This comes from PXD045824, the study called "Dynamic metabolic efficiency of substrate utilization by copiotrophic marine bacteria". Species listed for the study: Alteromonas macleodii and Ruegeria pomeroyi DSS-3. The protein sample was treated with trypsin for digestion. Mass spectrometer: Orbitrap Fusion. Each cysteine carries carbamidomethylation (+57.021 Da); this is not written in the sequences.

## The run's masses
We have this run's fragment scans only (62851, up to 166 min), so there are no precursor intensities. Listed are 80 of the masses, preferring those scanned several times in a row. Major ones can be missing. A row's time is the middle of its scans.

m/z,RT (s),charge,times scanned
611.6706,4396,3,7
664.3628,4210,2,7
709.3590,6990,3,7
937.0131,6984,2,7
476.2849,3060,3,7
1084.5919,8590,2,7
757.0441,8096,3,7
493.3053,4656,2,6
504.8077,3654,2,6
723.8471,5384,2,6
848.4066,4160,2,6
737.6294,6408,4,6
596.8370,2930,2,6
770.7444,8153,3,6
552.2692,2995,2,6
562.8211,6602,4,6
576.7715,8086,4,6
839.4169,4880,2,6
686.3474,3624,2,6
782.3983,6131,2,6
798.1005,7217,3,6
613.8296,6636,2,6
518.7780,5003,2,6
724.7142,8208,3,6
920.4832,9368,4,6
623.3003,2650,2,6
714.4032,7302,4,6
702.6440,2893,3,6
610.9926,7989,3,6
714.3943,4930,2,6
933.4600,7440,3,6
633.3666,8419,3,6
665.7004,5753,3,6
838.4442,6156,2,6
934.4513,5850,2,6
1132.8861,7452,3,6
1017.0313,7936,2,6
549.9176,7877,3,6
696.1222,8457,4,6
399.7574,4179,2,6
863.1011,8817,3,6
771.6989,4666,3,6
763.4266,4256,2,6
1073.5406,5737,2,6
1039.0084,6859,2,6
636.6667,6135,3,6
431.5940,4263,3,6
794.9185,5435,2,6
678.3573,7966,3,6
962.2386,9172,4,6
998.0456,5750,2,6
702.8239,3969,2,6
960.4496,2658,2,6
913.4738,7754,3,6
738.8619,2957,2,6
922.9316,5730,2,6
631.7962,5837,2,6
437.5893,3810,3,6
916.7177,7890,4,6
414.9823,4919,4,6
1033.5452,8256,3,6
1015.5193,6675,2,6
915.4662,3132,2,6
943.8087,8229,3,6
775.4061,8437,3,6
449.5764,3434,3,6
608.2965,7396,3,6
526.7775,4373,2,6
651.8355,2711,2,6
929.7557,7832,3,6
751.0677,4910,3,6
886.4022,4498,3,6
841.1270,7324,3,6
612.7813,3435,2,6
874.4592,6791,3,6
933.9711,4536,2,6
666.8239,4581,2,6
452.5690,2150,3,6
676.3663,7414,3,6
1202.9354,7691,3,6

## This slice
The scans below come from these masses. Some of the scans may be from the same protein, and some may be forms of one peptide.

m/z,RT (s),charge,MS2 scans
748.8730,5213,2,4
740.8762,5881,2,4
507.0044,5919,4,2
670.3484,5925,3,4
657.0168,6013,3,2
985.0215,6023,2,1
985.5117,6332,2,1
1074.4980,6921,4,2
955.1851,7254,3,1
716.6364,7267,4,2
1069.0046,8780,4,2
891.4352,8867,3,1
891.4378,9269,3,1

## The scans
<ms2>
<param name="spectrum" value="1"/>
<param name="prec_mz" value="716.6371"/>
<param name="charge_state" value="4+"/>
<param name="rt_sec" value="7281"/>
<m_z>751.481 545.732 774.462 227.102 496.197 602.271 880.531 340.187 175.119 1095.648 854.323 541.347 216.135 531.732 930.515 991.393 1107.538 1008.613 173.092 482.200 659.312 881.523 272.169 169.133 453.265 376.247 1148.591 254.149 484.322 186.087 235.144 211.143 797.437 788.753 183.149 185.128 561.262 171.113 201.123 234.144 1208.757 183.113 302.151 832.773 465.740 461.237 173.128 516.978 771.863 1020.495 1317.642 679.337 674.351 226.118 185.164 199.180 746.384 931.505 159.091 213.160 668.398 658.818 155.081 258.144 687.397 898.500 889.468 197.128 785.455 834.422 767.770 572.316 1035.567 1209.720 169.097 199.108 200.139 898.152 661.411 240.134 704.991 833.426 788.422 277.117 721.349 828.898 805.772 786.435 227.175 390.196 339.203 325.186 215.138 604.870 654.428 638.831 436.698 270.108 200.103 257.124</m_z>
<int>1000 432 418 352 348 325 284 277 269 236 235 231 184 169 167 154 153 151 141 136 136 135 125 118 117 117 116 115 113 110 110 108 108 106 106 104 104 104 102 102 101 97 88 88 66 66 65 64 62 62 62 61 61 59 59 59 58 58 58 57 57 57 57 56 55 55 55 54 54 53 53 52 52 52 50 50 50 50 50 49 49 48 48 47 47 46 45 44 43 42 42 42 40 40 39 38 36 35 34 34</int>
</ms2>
Proposed peptides: not identified

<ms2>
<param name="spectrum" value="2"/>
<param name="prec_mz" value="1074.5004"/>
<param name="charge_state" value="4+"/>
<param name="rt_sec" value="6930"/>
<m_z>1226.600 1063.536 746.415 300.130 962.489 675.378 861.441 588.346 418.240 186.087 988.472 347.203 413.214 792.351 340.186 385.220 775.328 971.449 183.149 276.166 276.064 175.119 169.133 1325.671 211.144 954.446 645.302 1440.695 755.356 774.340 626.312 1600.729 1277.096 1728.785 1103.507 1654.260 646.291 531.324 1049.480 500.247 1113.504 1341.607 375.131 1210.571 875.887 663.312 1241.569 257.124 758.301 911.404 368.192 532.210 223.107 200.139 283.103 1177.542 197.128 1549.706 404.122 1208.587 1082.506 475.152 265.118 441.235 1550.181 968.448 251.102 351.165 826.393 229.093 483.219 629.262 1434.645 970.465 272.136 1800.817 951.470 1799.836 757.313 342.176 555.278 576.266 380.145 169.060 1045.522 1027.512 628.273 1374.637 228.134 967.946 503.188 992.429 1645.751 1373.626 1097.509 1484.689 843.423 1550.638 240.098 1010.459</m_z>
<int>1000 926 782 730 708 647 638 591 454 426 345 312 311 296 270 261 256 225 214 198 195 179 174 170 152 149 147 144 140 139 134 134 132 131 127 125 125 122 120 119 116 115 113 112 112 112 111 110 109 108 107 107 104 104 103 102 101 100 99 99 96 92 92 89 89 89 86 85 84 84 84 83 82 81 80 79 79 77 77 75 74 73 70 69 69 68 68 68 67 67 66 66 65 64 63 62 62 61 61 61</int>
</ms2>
Proposed peptides: no confident match

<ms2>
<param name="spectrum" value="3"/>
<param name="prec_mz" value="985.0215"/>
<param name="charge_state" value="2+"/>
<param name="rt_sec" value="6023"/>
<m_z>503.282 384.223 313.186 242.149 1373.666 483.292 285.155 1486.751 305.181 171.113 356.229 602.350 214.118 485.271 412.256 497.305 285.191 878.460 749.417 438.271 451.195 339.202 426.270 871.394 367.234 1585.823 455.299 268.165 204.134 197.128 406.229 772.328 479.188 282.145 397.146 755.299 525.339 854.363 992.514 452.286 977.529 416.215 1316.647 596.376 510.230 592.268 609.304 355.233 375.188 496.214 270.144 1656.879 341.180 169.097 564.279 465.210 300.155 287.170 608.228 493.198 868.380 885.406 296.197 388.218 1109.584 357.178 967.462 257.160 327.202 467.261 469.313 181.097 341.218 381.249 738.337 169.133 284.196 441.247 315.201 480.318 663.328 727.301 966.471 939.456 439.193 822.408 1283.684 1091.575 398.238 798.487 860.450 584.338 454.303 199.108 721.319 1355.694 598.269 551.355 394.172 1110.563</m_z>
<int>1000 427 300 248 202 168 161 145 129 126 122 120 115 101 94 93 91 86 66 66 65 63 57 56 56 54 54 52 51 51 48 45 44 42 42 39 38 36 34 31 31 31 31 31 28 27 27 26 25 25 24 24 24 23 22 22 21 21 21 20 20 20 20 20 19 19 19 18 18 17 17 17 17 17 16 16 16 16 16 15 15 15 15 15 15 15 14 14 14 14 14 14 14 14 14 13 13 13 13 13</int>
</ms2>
Proposed peptides:
* AVAAAVLGD[Dehydrated]GNAVEFVPTTGK (high, 85%)
Assigned peaks: 169.13 -> internal VP-28; 171.11 -> b2; 181.10 -> internal PT-18; 197.13 -> internal VP; 199.11 -> internal PT; 204.13 -> y2; 214.12 -> internal AAA; 242.15 -> b3; 282.15 -> internal AVE-18; 284.20 -> internal AVL; 285.16 -> internal NAV; 285.19 -> a4; 287.17 -> y3-18; 300.16 -> internal AVE; 305.18 -> y3; 313.19 -> b4; 341.22 -> internal AVLG; 355.23 -> internal AAVL; 356.23 -> a5; 357.18 -> internal PTTG; 384.22 -> b5; 388.22 -> y4-18; 406.23 -> y4; 455.30 -> a6; 483.29 -> b6; 485.27 -> y5-18; 503.28 -> y5; 584.34 -> y6-18; 596.38 -> b7; 602.35 -> y6; 749.42 -> y7; 860.45 -> y8-18; 878.46 -> y8; 977.53 -> y9; 992.51 -> b12; 1091.58 -> b13; 1316.65 -> y13; 1373.67 -> y14; 1486.75 -> y15; 1585.82 -> y16

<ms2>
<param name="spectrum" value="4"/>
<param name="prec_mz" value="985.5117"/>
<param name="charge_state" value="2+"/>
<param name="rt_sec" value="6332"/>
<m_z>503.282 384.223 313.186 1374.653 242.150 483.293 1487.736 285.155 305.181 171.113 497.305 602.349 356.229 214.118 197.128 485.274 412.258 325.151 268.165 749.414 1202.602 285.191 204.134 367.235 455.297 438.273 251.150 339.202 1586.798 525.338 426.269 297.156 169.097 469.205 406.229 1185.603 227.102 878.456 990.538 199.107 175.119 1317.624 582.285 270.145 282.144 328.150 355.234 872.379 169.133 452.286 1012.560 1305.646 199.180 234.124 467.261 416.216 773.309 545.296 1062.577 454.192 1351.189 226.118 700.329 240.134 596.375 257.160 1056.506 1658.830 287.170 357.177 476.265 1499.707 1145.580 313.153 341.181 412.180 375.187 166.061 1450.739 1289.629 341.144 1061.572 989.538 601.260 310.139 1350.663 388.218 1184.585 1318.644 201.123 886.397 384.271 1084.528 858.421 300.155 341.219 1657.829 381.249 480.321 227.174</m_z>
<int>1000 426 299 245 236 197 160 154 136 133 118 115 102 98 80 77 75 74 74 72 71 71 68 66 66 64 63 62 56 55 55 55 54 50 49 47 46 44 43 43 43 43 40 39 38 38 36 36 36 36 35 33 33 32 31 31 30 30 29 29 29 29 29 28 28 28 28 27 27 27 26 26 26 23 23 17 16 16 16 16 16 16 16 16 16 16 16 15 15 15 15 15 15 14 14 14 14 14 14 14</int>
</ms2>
Against scan 3, this peptide measures about 0.98 Da heavier. Shared peaks include scan 3's b7, y2, y3, y4, y5, y6, y7 and y8. Shifted by that mass: scan 3's y13 to 1317.62, y14 to 1374.65, y15 to 1487.74, y16 to 1586.80.
Proposed peptides:
* AVAAAVLGDGN[Ammonia-loss]AVEFVPTTGK (moderate, 70%)
Assigned peaks: 169.13 -> internal VP-28; 171.11 -> b2; 197.13 -> internal VP; 199.11 -> internal PT; 204.13 -> y2; 214.12 -> internal AAA; 242.15 -> b3; 282.14 -> internal AVE-18; 285.19 -> a4; 287.17 -> y3-18; 300.16 -> internal AVE; 305.18 -> y3; 313.19 -> b4; 325.15 -> internal GN[Ammonia-loss]AV; 341.22 -> internal AVLG; 355.23 -> internal AAVL; 356.23 -> a5; 357.18 -> internal PTTG; 384.22 -> b5; 388.22 -> y4-18; 406.23 -> y4; 455.30 -> a6; 483.29 -> b6; 485.27 -> y5-18; 503.28 -> y5; 596.38 -> b7; 602.35 -> y6; 749.41 -> y7; 878.46 -> y8; 1145.58 -> y11; 1184.59 -> y12-18; 1202.60 -> y12; 1317.62 -> y13; 1350.66 -> b15-18; 1374.65 -> y14; 1487.74 -> y15; 1586.80 -> y16; 1657.83 -> y17; 1658.83 -> y17 13C

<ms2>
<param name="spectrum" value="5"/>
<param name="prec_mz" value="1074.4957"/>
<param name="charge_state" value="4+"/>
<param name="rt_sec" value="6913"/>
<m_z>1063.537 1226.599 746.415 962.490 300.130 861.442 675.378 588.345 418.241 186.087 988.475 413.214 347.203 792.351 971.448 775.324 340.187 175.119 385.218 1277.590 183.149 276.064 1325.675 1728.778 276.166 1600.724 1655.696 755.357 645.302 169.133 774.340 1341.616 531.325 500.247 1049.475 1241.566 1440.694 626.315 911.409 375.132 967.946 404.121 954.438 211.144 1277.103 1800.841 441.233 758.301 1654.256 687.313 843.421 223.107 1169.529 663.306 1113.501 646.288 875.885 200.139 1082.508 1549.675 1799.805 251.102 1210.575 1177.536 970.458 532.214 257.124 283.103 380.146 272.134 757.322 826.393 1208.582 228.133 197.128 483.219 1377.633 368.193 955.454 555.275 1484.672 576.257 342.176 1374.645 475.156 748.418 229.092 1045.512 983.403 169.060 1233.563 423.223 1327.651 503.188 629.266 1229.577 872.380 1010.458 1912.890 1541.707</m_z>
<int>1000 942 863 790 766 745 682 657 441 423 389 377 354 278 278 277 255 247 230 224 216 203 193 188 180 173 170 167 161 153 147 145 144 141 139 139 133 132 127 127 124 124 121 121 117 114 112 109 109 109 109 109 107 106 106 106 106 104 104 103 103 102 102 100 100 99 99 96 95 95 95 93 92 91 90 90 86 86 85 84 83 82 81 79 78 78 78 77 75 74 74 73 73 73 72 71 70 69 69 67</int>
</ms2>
Proposed peptides: unassigned

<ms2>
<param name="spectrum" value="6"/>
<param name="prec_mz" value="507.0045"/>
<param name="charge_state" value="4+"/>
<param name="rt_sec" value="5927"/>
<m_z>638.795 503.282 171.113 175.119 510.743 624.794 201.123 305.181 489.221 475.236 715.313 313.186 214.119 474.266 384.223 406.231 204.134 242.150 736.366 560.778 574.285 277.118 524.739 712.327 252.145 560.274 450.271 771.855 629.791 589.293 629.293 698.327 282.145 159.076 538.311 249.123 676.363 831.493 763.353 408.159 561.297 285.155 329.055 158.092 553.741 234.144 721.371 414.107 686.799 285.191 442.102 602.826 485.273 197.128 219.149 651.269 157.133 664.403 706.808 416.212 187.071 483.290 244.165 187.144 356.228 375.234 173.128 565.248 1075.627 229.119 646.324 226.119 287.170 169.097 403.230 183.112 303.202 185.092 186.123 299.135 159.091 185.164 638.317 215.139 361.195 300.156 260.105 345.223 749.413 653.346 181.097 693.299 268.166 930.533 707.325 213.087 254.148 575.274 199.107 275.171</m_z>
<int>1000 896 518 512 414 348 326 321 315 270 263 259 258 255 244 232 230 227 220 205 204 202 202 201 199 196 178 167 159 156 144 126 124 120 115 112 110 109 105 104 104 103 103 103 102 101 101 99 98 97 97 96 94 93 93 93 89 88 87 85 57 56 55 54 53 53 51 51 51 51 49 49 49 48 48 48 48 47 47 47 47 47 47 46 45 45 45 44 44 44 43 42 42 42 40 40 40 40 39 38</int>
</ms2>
Compared with scan 3, the neutral mass is about 55.96 Da heavier. Shared peaks include that scan's b4, b5, b6, y2, y3, y4, y5 and y7.
Proposed peptides:
* AVAAAVLGDGNAVEFVPTTGK with a calcium ion in place of two protons (+37.947 Da) (unlocalised) (high, 90%)
Assigned peaks: 171.11 -> b2; 186.12 -> y2-18; 204.13 -> y2; 214.12 -> internal AAA; 242.15 -> b3; 252.15 -> y5^2; 282.15 -> internal AVE-18; 285.16 -> internal NAV; 285.19 -> a4; 287.17 -> y3-18; 300.16 -> internal AVE; 305.18 -> y3; 313.19 -> b4; 356.23 -> a5; 384.22 -> b5; 406.23 -> y4; 483.29 -> b6; 485.27 -> y5-18; 503.28 -> y5; 686.80 -> y13^2; 706.81 -> y14-17^2; 715.31 -> y14^2; 749.41 -> y7; 763.35 -> y15-17^2; 771.86 -> y15^2

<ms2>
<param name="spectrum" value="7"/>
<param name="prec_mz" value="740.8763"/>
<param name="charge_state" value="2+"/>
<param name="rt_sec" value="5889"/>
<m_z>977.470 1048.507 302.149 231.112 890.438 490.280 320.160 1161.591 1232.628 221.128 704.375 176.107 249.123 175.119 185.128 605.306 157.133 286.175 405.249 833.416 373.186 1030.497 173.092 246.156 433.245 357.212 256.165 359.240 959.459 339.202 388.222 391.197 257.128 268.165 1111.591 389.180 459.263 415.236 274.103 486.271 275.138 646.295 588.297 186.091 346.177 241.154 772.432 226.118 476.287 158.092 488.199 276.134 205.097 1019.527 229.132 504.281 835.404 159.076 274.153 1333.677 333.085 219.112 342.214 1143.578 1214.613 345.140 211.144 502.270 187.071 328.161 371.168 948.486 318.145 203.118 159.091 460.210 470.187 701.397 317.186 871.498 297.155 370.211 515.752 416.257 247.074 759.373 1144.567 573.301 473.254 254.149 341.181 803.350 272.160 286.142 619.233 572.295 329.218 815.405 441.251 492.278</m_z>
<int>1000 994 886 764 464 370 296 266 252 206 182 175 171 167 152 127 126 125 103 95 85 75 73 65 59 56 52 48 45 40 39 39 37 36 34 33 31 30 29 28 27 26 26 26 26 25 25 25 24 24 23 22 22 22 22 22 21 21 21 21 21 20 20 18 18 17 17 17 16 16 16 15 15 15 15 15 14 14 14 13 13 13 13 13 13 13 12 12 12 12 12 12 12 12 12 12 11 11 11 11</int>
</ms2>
Proposed peptides:
* FTALASGEVDMLAR (very high, 99%)
Assigned peaks: 157.13 -> internal AL-28; 158.09 -> y1-17; 159.08 -> internal AS; 173.09 -> internal TA; 175.12 -> y1; 185.13 -> internal AL; 187.07 -> internal GE; 221.13 -> a2; 229.13 -> y2-17; 231.11 -> b2-18; 246.16 -> y2; 247.07 -> internal DM; 249.12 -> b2; 254.15 -> internal LAS-18; 256.17 -> internal ALA; 268.17 -> internal TAL-18; 272.16 -> internal LAS; 274.10 -> internal SGE; 286.18 -> internal TAL; 302.15 -> b3-18; 320.16 -> b3; 342.21 -> y3-17; 345.14 -> internal ASGE; 357.21 -> internal TALA; 359.24 -> y3; 405.25 -> a4; 415.24 -> b4-18; 433.25 -> b4; 473.25 -> y4-17; 476.29 -> a5; 486.27 -> b5-18; 490.28 -> y4; 504.28 -> b5; 515.75 -> y10-18^2; 572.30 -> y11-18^2; 573.30 -> b6-18; 605.31 -> y5; 704.38 -> y6; 759.37 -> b8-18; 815.41 -> y7-18; 833.42 -> y7; 890.44 -> y8; 959.46 -> y9-18; 977.47 -> y9; 1030.50 -> y10-18; 1048.51 -> y10; 1143.58 -> y11-18; 1144.57 -> y11-17; 1161.59 -> y11; 1214.61 -> y12-18; 1232.63 -> y12; 1333.68 -> y13

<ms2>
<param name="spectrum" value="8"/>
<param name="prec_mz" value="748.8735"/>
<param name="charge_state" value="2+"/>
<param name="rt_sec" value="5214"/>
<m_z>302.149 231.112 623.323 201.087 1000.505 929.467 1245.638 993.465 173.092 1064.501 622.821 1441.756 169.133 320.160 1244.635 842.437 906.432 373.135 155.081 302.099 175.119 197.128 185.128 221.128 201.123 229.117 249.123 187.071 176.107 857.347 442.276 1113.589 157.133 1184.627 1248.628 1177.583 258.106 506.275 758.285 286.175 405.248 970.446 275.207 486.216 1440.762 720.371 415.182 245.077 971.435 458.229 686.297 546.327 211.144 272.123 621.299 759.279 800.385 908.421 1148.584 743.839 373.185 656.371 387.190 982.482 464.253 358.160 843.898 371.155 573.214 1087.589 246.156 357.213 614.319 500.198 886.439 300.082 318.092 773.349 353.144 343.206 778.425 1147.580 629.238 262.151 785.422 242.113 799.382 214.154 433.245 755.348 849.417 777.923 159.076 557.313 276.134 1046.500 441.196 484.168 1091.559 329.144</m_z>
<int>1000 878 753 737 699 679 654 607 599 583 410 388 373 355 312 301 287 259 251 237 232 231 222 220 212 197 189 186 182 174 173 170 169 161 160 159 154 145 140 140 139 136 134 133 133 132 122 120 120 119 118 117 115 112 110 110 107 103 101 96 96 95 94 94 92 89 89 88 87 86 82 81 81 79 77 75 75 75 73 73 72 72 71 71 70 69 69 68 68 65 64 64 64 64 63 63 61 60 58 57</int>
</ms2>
Against scan 7, this peptide measures about 15.99 Da heavier. The peaks in common include scan 7's b2, b3, b4, y1 and y2. Moved by the same mass: that scan's y4 to 506.28, y5 to 621.30, y6 to 720.37, y7 to 849.42, y8 to 906.43.
Proposed peptides:
* FTALASGEVDM[Oxidation]LAR (very high, 99%)
Assigned peaks: 175.12 -> y1; 221.13 -> a2; 231.11 -> b2-18; 246.16 -> y2; 249.12 -> b2; 286.18 -> internal TAL; 302.15 -> b3-18; 320.16 -> b3; 357.21 -> internal TALA; 405.25 -> a4; 433.25 -> b4; 442.28 -> y4-64; 506.28 -> y4; 621.30 -> y5; 656.37 -> y6-64; 720.37 -> y6; 842.44 -> y8-64; 849.42 -> y7; 906.43 -> y8; 929.47 -> y9-64; 993.47 -> y9; 1000.51 -> y10-64; 1046.50 -> y10-18; 1064.50 -> y10; 1113.59 -> y11-64; 1177.58 -> y11; 1184.63 -> y12-64; 1248.63 -> y12

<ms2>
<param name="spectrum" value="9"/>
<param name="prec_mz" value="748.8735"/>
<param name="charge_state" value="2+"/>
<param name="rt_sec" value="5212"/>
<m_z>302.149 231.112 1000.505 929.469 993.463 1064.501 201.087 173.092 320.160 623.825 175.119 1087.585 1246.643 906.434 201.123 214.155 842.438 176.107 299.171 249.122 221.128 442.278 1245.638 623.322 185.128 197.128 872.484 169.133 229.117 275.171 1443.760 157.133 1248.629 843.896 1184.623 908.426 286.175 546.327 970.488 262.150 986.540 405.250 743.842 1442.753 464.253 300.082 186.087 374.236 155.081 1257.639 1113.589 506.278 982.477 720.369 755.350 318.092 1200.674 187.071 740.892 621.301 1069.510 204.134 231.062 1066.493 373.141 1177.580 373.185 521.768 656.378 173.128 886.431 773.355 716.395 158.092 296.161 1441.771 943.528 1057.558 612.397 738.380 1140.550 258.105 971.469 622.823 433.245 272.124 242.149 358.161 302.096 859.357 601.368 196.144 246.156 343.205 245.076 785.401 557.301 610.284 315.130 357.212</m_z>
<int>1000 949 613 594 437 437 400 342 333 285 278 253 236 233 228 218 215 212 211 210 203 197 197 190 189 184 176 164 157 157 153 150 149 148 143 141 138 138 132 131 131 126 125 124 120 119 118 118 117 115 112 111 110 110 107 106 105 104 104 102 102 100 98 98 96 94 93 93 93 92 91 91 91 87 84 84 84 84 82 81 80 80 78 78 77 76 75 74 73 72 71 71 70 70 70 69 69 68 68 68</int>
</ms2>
Same precursor as scan 8 and at about the same time. Shared peaks include that scan's y4, y5, y6, y8, y9, y10, y11 and y12.
Proposed peptides:
* FTALASGEVDM[Oxidation]LAR (very high, 99%)
Assigned peaks: 158.09 -> y1-17; 175.12 -> y1; 221.13 -> a2; 231.11 -> b2-18; 246.16 -> y2; 249.12 -> b2; 286.18 -> internal TAL; 302.15 -> b3-18; 320.16 -> b3; 357.21 -> internal TALA; 405.25 -> a4; 433.25 -> b4; 442.28 -> y4-64; 506.28 -> y4; 557.30 -> y5-64; 621.30 -> y5; 720.37 -> y6; 842.44 -> y8-64; 906.43 -> y8; 929.47 -> y9-64; 993.46 -> y9; 1000.51 -> y10-64; 1064.50 -> y10; 1113.59 -> y11-64; 1177.58 -> y11; 1184.62 -> y12-64; 1248.63 -> y12

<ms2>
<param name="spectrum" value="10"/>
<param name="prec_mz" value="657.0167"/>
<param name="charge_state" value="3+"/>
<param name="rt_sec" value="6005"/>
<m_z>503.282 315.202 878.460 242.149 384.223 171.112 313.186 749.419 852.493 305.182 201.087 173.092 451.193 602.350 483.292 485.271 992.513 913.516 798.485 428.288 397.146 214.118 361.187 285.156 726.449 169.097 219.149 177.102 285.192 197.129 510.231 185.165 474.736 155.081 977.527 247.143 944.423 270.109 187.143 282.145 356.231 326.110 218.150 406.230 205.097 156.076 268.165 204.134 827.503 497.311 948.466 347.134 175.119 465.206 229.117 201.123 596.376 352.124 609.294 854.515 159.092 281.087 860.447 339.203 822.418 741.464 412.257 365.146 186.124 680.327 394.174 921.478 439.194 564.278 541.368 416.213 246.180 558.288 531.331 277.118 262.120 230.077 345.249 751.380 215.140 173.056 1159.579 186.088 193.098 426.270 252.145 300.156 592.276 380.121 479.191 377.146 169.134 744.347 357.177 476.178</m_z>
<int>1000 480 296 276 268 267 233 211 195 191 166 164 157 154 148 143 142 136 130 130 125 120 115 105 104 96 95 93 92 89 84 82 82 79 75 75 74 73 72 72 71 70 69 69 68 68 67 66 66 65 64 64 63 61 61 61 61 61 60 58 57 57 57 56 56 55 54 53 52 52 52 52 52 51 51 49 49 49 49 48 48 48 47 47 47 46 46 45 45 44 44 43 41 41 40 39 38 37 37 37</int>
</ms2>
The same neutral mass as scan 3, at another charge and at about the same time. Recurring here: scan 3's y2, y3, y4, y5, y6, y7, y8 and y9.
Proposed peptides:
* AVAAAVLGD[Dehydrated]GNAVEFVPTTGK (high, 85%)
Assigned peaks: 171.11 -> b2; 186.12 -> y2-18; 204.13 -> y2; 214.12 -> internal AAA; 242.15 -> b3; 252.15 -> y5^2; 282.15 -> internal AVE-18; 285.16 -> internal NAV; 285.19 -> a4; 300.16 -> internal AVE; 305.18 -> y3; 313.19 -> b4; 326.11 -> internal GD[Dehydrated]GN; 356.23 -> a5; 357.18 -> internal PTTG; 384.22 -> b5; 406.23 -> y4; 483.29 -> b6; 485.27 -> y5-18; 503.28 -> y5; 596.38 -> b7; 602.35 -> y6; 749.42 -> y7; 860.45 -> y8-18; 878.46 -> y8; 921.48 -> b11; 977.53 -> y9; 992.51 -> b12

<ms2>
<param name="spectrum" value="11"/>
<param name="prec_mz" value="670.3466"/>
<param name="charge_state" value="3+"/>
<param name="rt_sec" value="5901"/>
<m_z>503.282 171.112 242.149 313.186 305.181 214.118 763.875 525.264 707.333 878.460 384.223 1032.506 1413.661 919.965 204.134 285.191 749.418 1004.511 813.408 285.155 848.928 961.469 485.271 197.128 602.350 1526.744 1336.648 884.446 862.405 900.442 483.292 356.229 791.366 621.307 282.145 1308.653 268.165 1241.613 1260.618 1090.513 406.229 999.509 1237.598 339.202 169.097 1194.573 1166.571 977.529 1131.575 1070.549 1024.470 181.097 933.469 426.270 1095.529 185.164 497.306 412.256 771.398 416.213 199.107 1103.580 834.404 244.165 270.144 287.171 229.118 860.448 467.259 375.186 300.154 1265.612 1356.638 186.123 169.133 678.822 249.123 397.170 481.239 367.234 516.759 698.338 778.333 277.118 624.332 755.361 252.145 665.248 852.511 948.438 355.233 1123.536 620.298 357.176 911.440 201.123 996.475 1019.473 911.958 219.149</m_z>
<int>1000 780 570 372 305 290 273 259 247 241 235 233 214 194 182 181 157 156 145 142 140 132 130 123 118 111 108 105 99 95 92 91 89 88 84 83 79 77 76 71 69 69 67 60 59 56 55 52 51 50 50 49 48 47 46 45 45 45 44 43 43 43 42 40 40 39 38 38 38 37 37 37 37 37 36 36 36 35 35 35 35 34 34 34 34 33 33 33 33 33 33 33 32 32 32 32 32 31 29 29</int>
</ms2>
Proposed peptides: unassigned

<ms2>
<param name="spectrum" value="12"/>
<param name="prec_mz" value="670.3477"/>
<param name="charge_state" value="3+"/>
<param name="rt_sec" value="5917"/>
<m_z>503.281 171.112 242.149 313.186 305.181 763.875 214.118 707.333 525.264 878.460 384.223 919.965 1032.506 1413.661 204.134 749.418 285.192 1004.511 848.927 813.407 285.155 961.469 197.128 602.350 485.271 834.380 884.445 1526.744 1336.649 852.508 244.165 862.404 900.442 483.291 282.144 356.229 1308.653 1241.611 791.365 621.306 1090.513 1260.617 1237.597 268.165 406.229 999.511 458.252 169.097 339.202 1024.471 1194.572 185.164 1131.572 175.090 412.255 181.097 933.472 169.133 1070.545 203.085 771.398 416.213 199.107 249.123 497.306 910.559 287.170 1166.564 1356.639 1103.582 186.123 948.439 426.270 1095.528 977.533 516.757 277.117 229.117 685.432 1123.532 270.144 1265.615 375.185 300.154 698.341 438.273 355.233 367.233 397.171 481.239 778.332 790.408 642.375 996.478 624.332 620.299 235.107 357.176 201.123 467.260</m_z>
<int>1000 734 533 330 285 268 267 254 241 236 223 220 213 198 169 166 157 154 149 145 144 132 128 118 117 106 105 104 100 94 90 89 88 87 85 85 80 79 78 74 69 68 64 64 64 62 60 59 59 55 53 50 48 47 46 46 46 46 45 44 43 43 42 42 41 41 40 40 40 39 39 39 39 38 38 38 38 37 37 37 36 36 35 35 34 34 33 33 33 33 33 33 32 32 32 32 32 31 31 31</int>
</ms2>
Relative to scan 6, the neutral mass is about 15.97 Da lighter. The peaks in common include that scan's b4, b5, b6, y2, y3, y4, y5 and y7. Shifted by that mass, divided by the ion's charge: scan 6's y14^2 to 707.33, y15^2 to 763.88.
Proposed peptides:
* AVAAAVLGDGNAVEFVPTTGK with a sodium ion in place of a proton (+21.982 Da) (unlocalised) (high, 90%)
Assigned peaks: 169.13 -> internal VP-28; 171.11 -> b2; 181.10 -> internal PT-18; 186.12 -> y2-18; 197.13 -> internal VP; 199.11 -> internal PT; 201.12 -> internal VE-28; 204.13 -> y2; 214.12 -> internal AAA; 229.12 -> internal VE; 242.15 -> b3; 249.12 -> internal EF-28; 277.12 -> internal EF; 282.14 -> internal AVE-18; 285.16 -> internal NAV; 285.19 -> a4; 287.17 -> y3-18; 300.15 -> internal AVE; 305.18 -> y3; 313.19 -> b4; 355.23 -> internal AAVL; 356.23 -> a5; 357.18 -> internal PTTG; 384.22 -> b5; 406.23 -> y4; 483.29 -> b6; 485.27 -> y5-18; 503.28 -> y5; 602.35 -> y6; 707.33 -> y14^2; 749.42 -> y7; 763.88 -> y15^2; 790.41 -> b9; 813.41 -> y16^2; 848.93 -> y17^2; 878.46 -> y8; 884.45 -> y18^2; 919.97 -> y19^2; 933.47 -> a11; 961.47 -> b11; 977.53 -> y9; 1004.51 -> a12; 1032.51 -> b12; 1103.58 -> a13; 1131.57 -> b13; 1260.62 -> b14; 1356.64 -> y13; 1413.66 -> y14; 1526.74 -> y15

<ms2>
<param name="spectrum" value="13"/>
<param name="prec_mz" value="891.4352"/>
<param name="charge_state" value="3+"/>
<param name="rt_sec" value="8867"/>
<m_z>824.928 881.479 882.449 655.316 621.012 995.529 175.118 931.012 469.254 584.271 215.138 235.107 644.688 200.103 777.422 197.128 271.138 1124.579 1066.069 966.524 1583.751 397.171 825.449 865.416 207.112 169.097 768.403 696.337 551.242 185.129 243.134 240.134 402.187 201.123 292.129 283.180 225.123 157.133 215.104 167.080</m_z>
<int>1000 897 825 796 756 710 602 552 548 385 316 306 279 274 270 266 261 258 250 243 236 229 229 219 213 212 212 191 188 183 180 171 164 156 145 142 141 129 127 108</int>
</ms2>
Proposed peptides:
* ELDGATVCIQTGTTTELNLADFFR (high, 90%)
Assigned peaks: 157.13 -> internal LA-28; 175.12 -> y1; 185.13 -> internal LA; 201.12 -> internal TV; 215.14 -> a2; 225.12 -> b2-18; 243.13 -> b2; 397.17 -> b4-18; 469.25 -> y3; 584.27 -> y4; 655.32 -> y5; 768.40 -> y6; 865.42 -> y7-17; 882.45 -> y7; 995.53 -> y8; 1124.58 -> y9

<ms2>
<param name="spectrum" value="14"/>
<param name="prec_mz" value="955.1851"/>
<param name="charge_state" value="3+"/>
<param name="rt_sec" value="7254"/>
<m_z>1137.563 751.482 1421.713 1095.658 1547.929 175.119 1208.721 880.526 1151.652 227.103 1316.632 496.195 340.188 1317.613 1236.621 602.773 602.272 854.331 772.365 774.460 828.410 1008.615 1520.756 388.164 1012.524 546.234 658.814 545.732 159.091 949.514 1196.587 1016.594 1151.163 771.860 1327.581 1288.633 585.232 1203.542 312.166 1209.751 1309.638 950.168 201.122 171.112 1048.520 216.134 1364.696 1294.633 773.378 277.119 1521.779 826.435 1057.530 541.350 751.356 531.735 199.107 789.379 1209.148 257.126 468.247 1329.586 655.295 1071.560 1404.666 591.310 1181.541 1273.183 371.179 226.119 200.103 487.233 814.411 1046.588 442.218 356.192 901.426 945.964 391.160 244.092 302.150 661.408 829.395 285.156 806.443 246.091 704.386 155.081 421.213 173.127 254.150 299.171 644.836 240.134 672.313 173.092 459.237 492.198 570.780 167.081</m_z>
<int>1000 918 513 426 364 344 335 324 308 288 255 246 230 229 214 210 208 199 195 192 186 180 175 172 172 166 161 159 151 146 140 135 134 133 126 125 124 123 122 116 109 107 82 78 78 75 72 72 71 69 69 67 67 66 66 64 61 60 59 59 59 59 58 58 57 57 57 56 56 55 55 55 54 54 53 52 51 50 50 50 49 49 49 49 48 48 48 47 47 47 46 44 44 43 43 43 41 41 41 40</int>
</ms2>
Proposed peptides:
* ATFENPGDHVLLPEIISKEPLGPLVR and a sodium ion in place of a proton (+21.982 Da), position not fixed by the fragments (high, 90%)
Assigned peaks: 155.08 -> b2-18; 171.11 -> internal LG; 173.09 -> b2; 173.13 -> internal IS-28; 175.12 -> y1; 199.11 -> internal PE-28; 201.12 -> internal IS; 216.13 -> internal SK; 227.10 -> internal PE; 244.09 -> internal EN; 277.12 -> internal FE; 302.15 -> b3-18; 340.19 -> internal LPE; 391.16 -> internal FEN; 496.20 -> b9^2; 541.35 -> y5; 545.73 -> b10^2; 546.23 -> b10^2 13C; 602.27 -> b11^2; 602.77 -> b11^2 13C; 658.81 -> b12^2; 661.41 -> y12^2; 751.48 -> y7; 771.86 -> b14^2; 772.37 -> b14^2 13C; 774.46 -> y14^2; 828.41 -> b15^2; 854.33 -> b8; 880.53 -> y8; 949.51 -> prec-17^3; 1008.62 -> y9; 1048.52 -> b19-17^2; 1095.66 -> y10; 1151.16 -> y21^2; 1203.54 -> b11; 1208.72 -> y11; 1288.63 -> a12; 1316.63 -> b12; 1547.93 -> y14

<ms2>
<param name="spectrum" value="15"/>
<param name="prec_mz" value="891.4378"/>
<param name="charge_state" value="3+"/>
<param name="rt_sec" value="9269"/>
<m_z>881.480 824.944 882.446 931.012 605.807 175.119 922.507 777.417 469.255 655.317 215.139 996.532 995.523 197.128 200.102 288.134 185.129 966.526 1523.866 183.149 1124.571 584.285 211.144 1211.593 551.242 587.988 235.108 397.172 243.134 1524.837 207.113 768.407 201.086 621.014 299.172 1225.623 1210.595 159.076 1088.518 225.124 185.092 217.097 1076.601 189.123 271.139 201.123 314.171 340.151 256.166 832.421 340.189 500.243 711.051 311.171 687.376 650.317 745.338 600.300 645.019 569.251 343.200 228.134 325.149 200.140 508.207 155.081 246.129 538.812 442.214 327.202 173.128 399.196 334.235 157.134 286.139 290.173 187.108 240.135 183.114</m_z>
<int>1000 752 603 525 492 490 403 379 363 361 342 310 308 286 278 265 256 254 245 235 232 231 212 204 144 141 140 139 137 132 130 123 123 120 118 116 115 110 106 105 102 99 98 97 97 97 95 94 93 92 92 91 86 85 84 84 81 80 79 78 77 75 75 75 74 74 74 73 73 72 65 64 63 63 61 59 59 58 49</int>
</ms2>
The same precursor as scan 13, but 7 min later. The peaks in common include scan 13's y1, y3, y4, y5, y6, y7, y8 and y9.
Proposed peptides:
* ELDGATVCIQTGTTTELNLADFFR (high, 90%)
Assigned peaks: 175.12 -> y1; 215.14 -> a2; 225.12 -> b2-18; 243.13 -> b2; 286.14 -> internal LDG; 299.17 -> internal NLA; 340.15 -> b3-18; 343.20 -> internal IQT; 397.17 -> b4-18; 469.26 -> y3; 569.25 -> b6-18; 584.29 -> y4; 655.32 -> y5; 768.41 -> y6; 882.45 -> y7; 995.52 -> y8; 996.53 -> y8 13C; 1124.57 -> y9; 1225.62 -> y10

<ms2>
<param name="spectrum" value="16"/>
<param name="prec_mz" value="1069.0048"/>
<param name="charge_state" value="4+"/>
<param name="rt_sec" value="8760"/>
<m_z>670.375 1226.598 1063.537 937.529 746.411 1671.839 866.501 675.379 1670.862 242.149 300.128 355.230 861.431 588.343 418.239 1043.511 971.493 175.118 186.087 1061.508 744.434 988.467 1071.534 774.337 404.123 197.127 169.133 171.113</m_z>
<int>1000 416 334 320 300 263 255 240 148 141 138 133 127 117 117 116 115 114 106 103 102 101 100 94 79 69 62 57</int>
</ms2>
Proposed peptides:
* ANNISYEPVPIETNAEAQQQYLAGACDVYTTDASGLAATR (high, 90%)
Assigned peaks: 169.13 -> internal PV-28; 171.11 -> internal GL; 175.12 -> y1; 186.09 -> b2; 197.13 -> internal PV; 242.15 -> internal LAG; 300.13 -> b3; 404.12 -> internal GACD; 418.24 -> y4; 588.34 -> y6; 675.38 -> y7; 746.41 -> y8; 774.34 -> b7-18; 861.43 -> y9; 988.47 -> b9; 1063.54 -> y11; 1226.60 -> y12

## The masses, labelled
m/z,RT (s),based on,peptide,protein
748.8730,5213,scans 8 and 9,FTALASGEVDM[Oxidation]LAR,"Glutamate/glutamine/aspartate/asparagine ABC transporter, periplasmic substrate-binding protein (Q5LW24)"
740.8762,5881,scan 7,FTALASGEVDMLAR,"Glutamate/glutamine/aspartate/asparagine ABC transporter, periplasmic substrate-binding protein (Q5LW24)"
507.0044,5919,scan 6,AVAAAVLGDGNAVEFVPTTGK with a calcium ion in place of two protons (+37.947 Da); the site is not settled,"Glutamate/glutamine/aspartate/asparagine ABC transporter, periplasmic substrate-binding protein (Q5LW24)"
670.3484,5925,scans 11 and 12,"AVAAAVLGDGNAVEFVPTTGK and a sodium ion in place of a proton (+21.982 Da), position not fixed by the fragments","Glutamate/glutamine/aspartate/asparagine ABC transporter, periplasmic substrate-binding protein (Q5LW24)"
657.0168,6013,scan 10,AVAAAVLGD[Dehydrated]GNAVEFVPTTGK,"Glutamate/glutamine/aspartate/asparagine ABC transporter, periplasmic substrate-binding protein (Q5LW24)"
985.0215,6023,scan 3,AVAAAVLGD[Dehydrated]GNAVEFVPTTGK,"Glutamate/glutamine/aspartate/asparagine ABC transporter, periplasmic substrate-binding protein (Q5LW24)"
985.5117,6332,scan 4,AVAAAVLGDGN[Ammonia-loss]AVEFVPTTGK (uncertain),"Glutamate/glutamine/aspartate/asparagine ABC transporter, periplasmic substrate-binding protein (Q5LW24), if the peptide is right"
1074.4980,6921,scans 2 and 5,not assigned,-
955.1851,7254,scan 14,ATFENPGDHVLLPEIISKEPLGPLVR with a sodium ion in place of a proton (+21.982 Da) (unlocalised),"Glutamate/glutamine/aspartate/asparagine ABC transporter, periplasmic substrate-binding protein (Q5LW24)"
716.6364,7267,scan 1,not assigned,-
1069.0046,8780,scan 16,ANNISYEPVPIETNAEAQQQYLAGACDVYTTDASGLAATR,"Glutamate/glutamine/aspartate/asparagine ABC transporter, periplasmic substrate-binding protein (Q5LW24)"
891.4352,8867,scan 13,ELDGATVCIQTGTTTELNLADFFR,"Glutamate/glutamine/aspartate/asparagine ABC transporter, periplasmic substrate-binding protein (Q5LW24)"
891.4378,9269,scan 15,ELDGATVCIQTGTTTELNLADFFR,"Glutamate/glutamine/aspartate/asparagine ABC transporter, periplasmic substrate-binding protein (Q5LW24)"

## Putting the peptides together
- Scans 3, 6, 7, 8, 9, 10, 12, 13, 14, 15 and 16: 5 peptides of Glutamate/glutamine/aspartate/asparagine ABC transporter, periplasmic substrate-binding protein (SPO0519, Q5LW24). These scans cover residues 106-126, 129-142 and 182-271 of its 380 residues. Scan 4 may belong here too.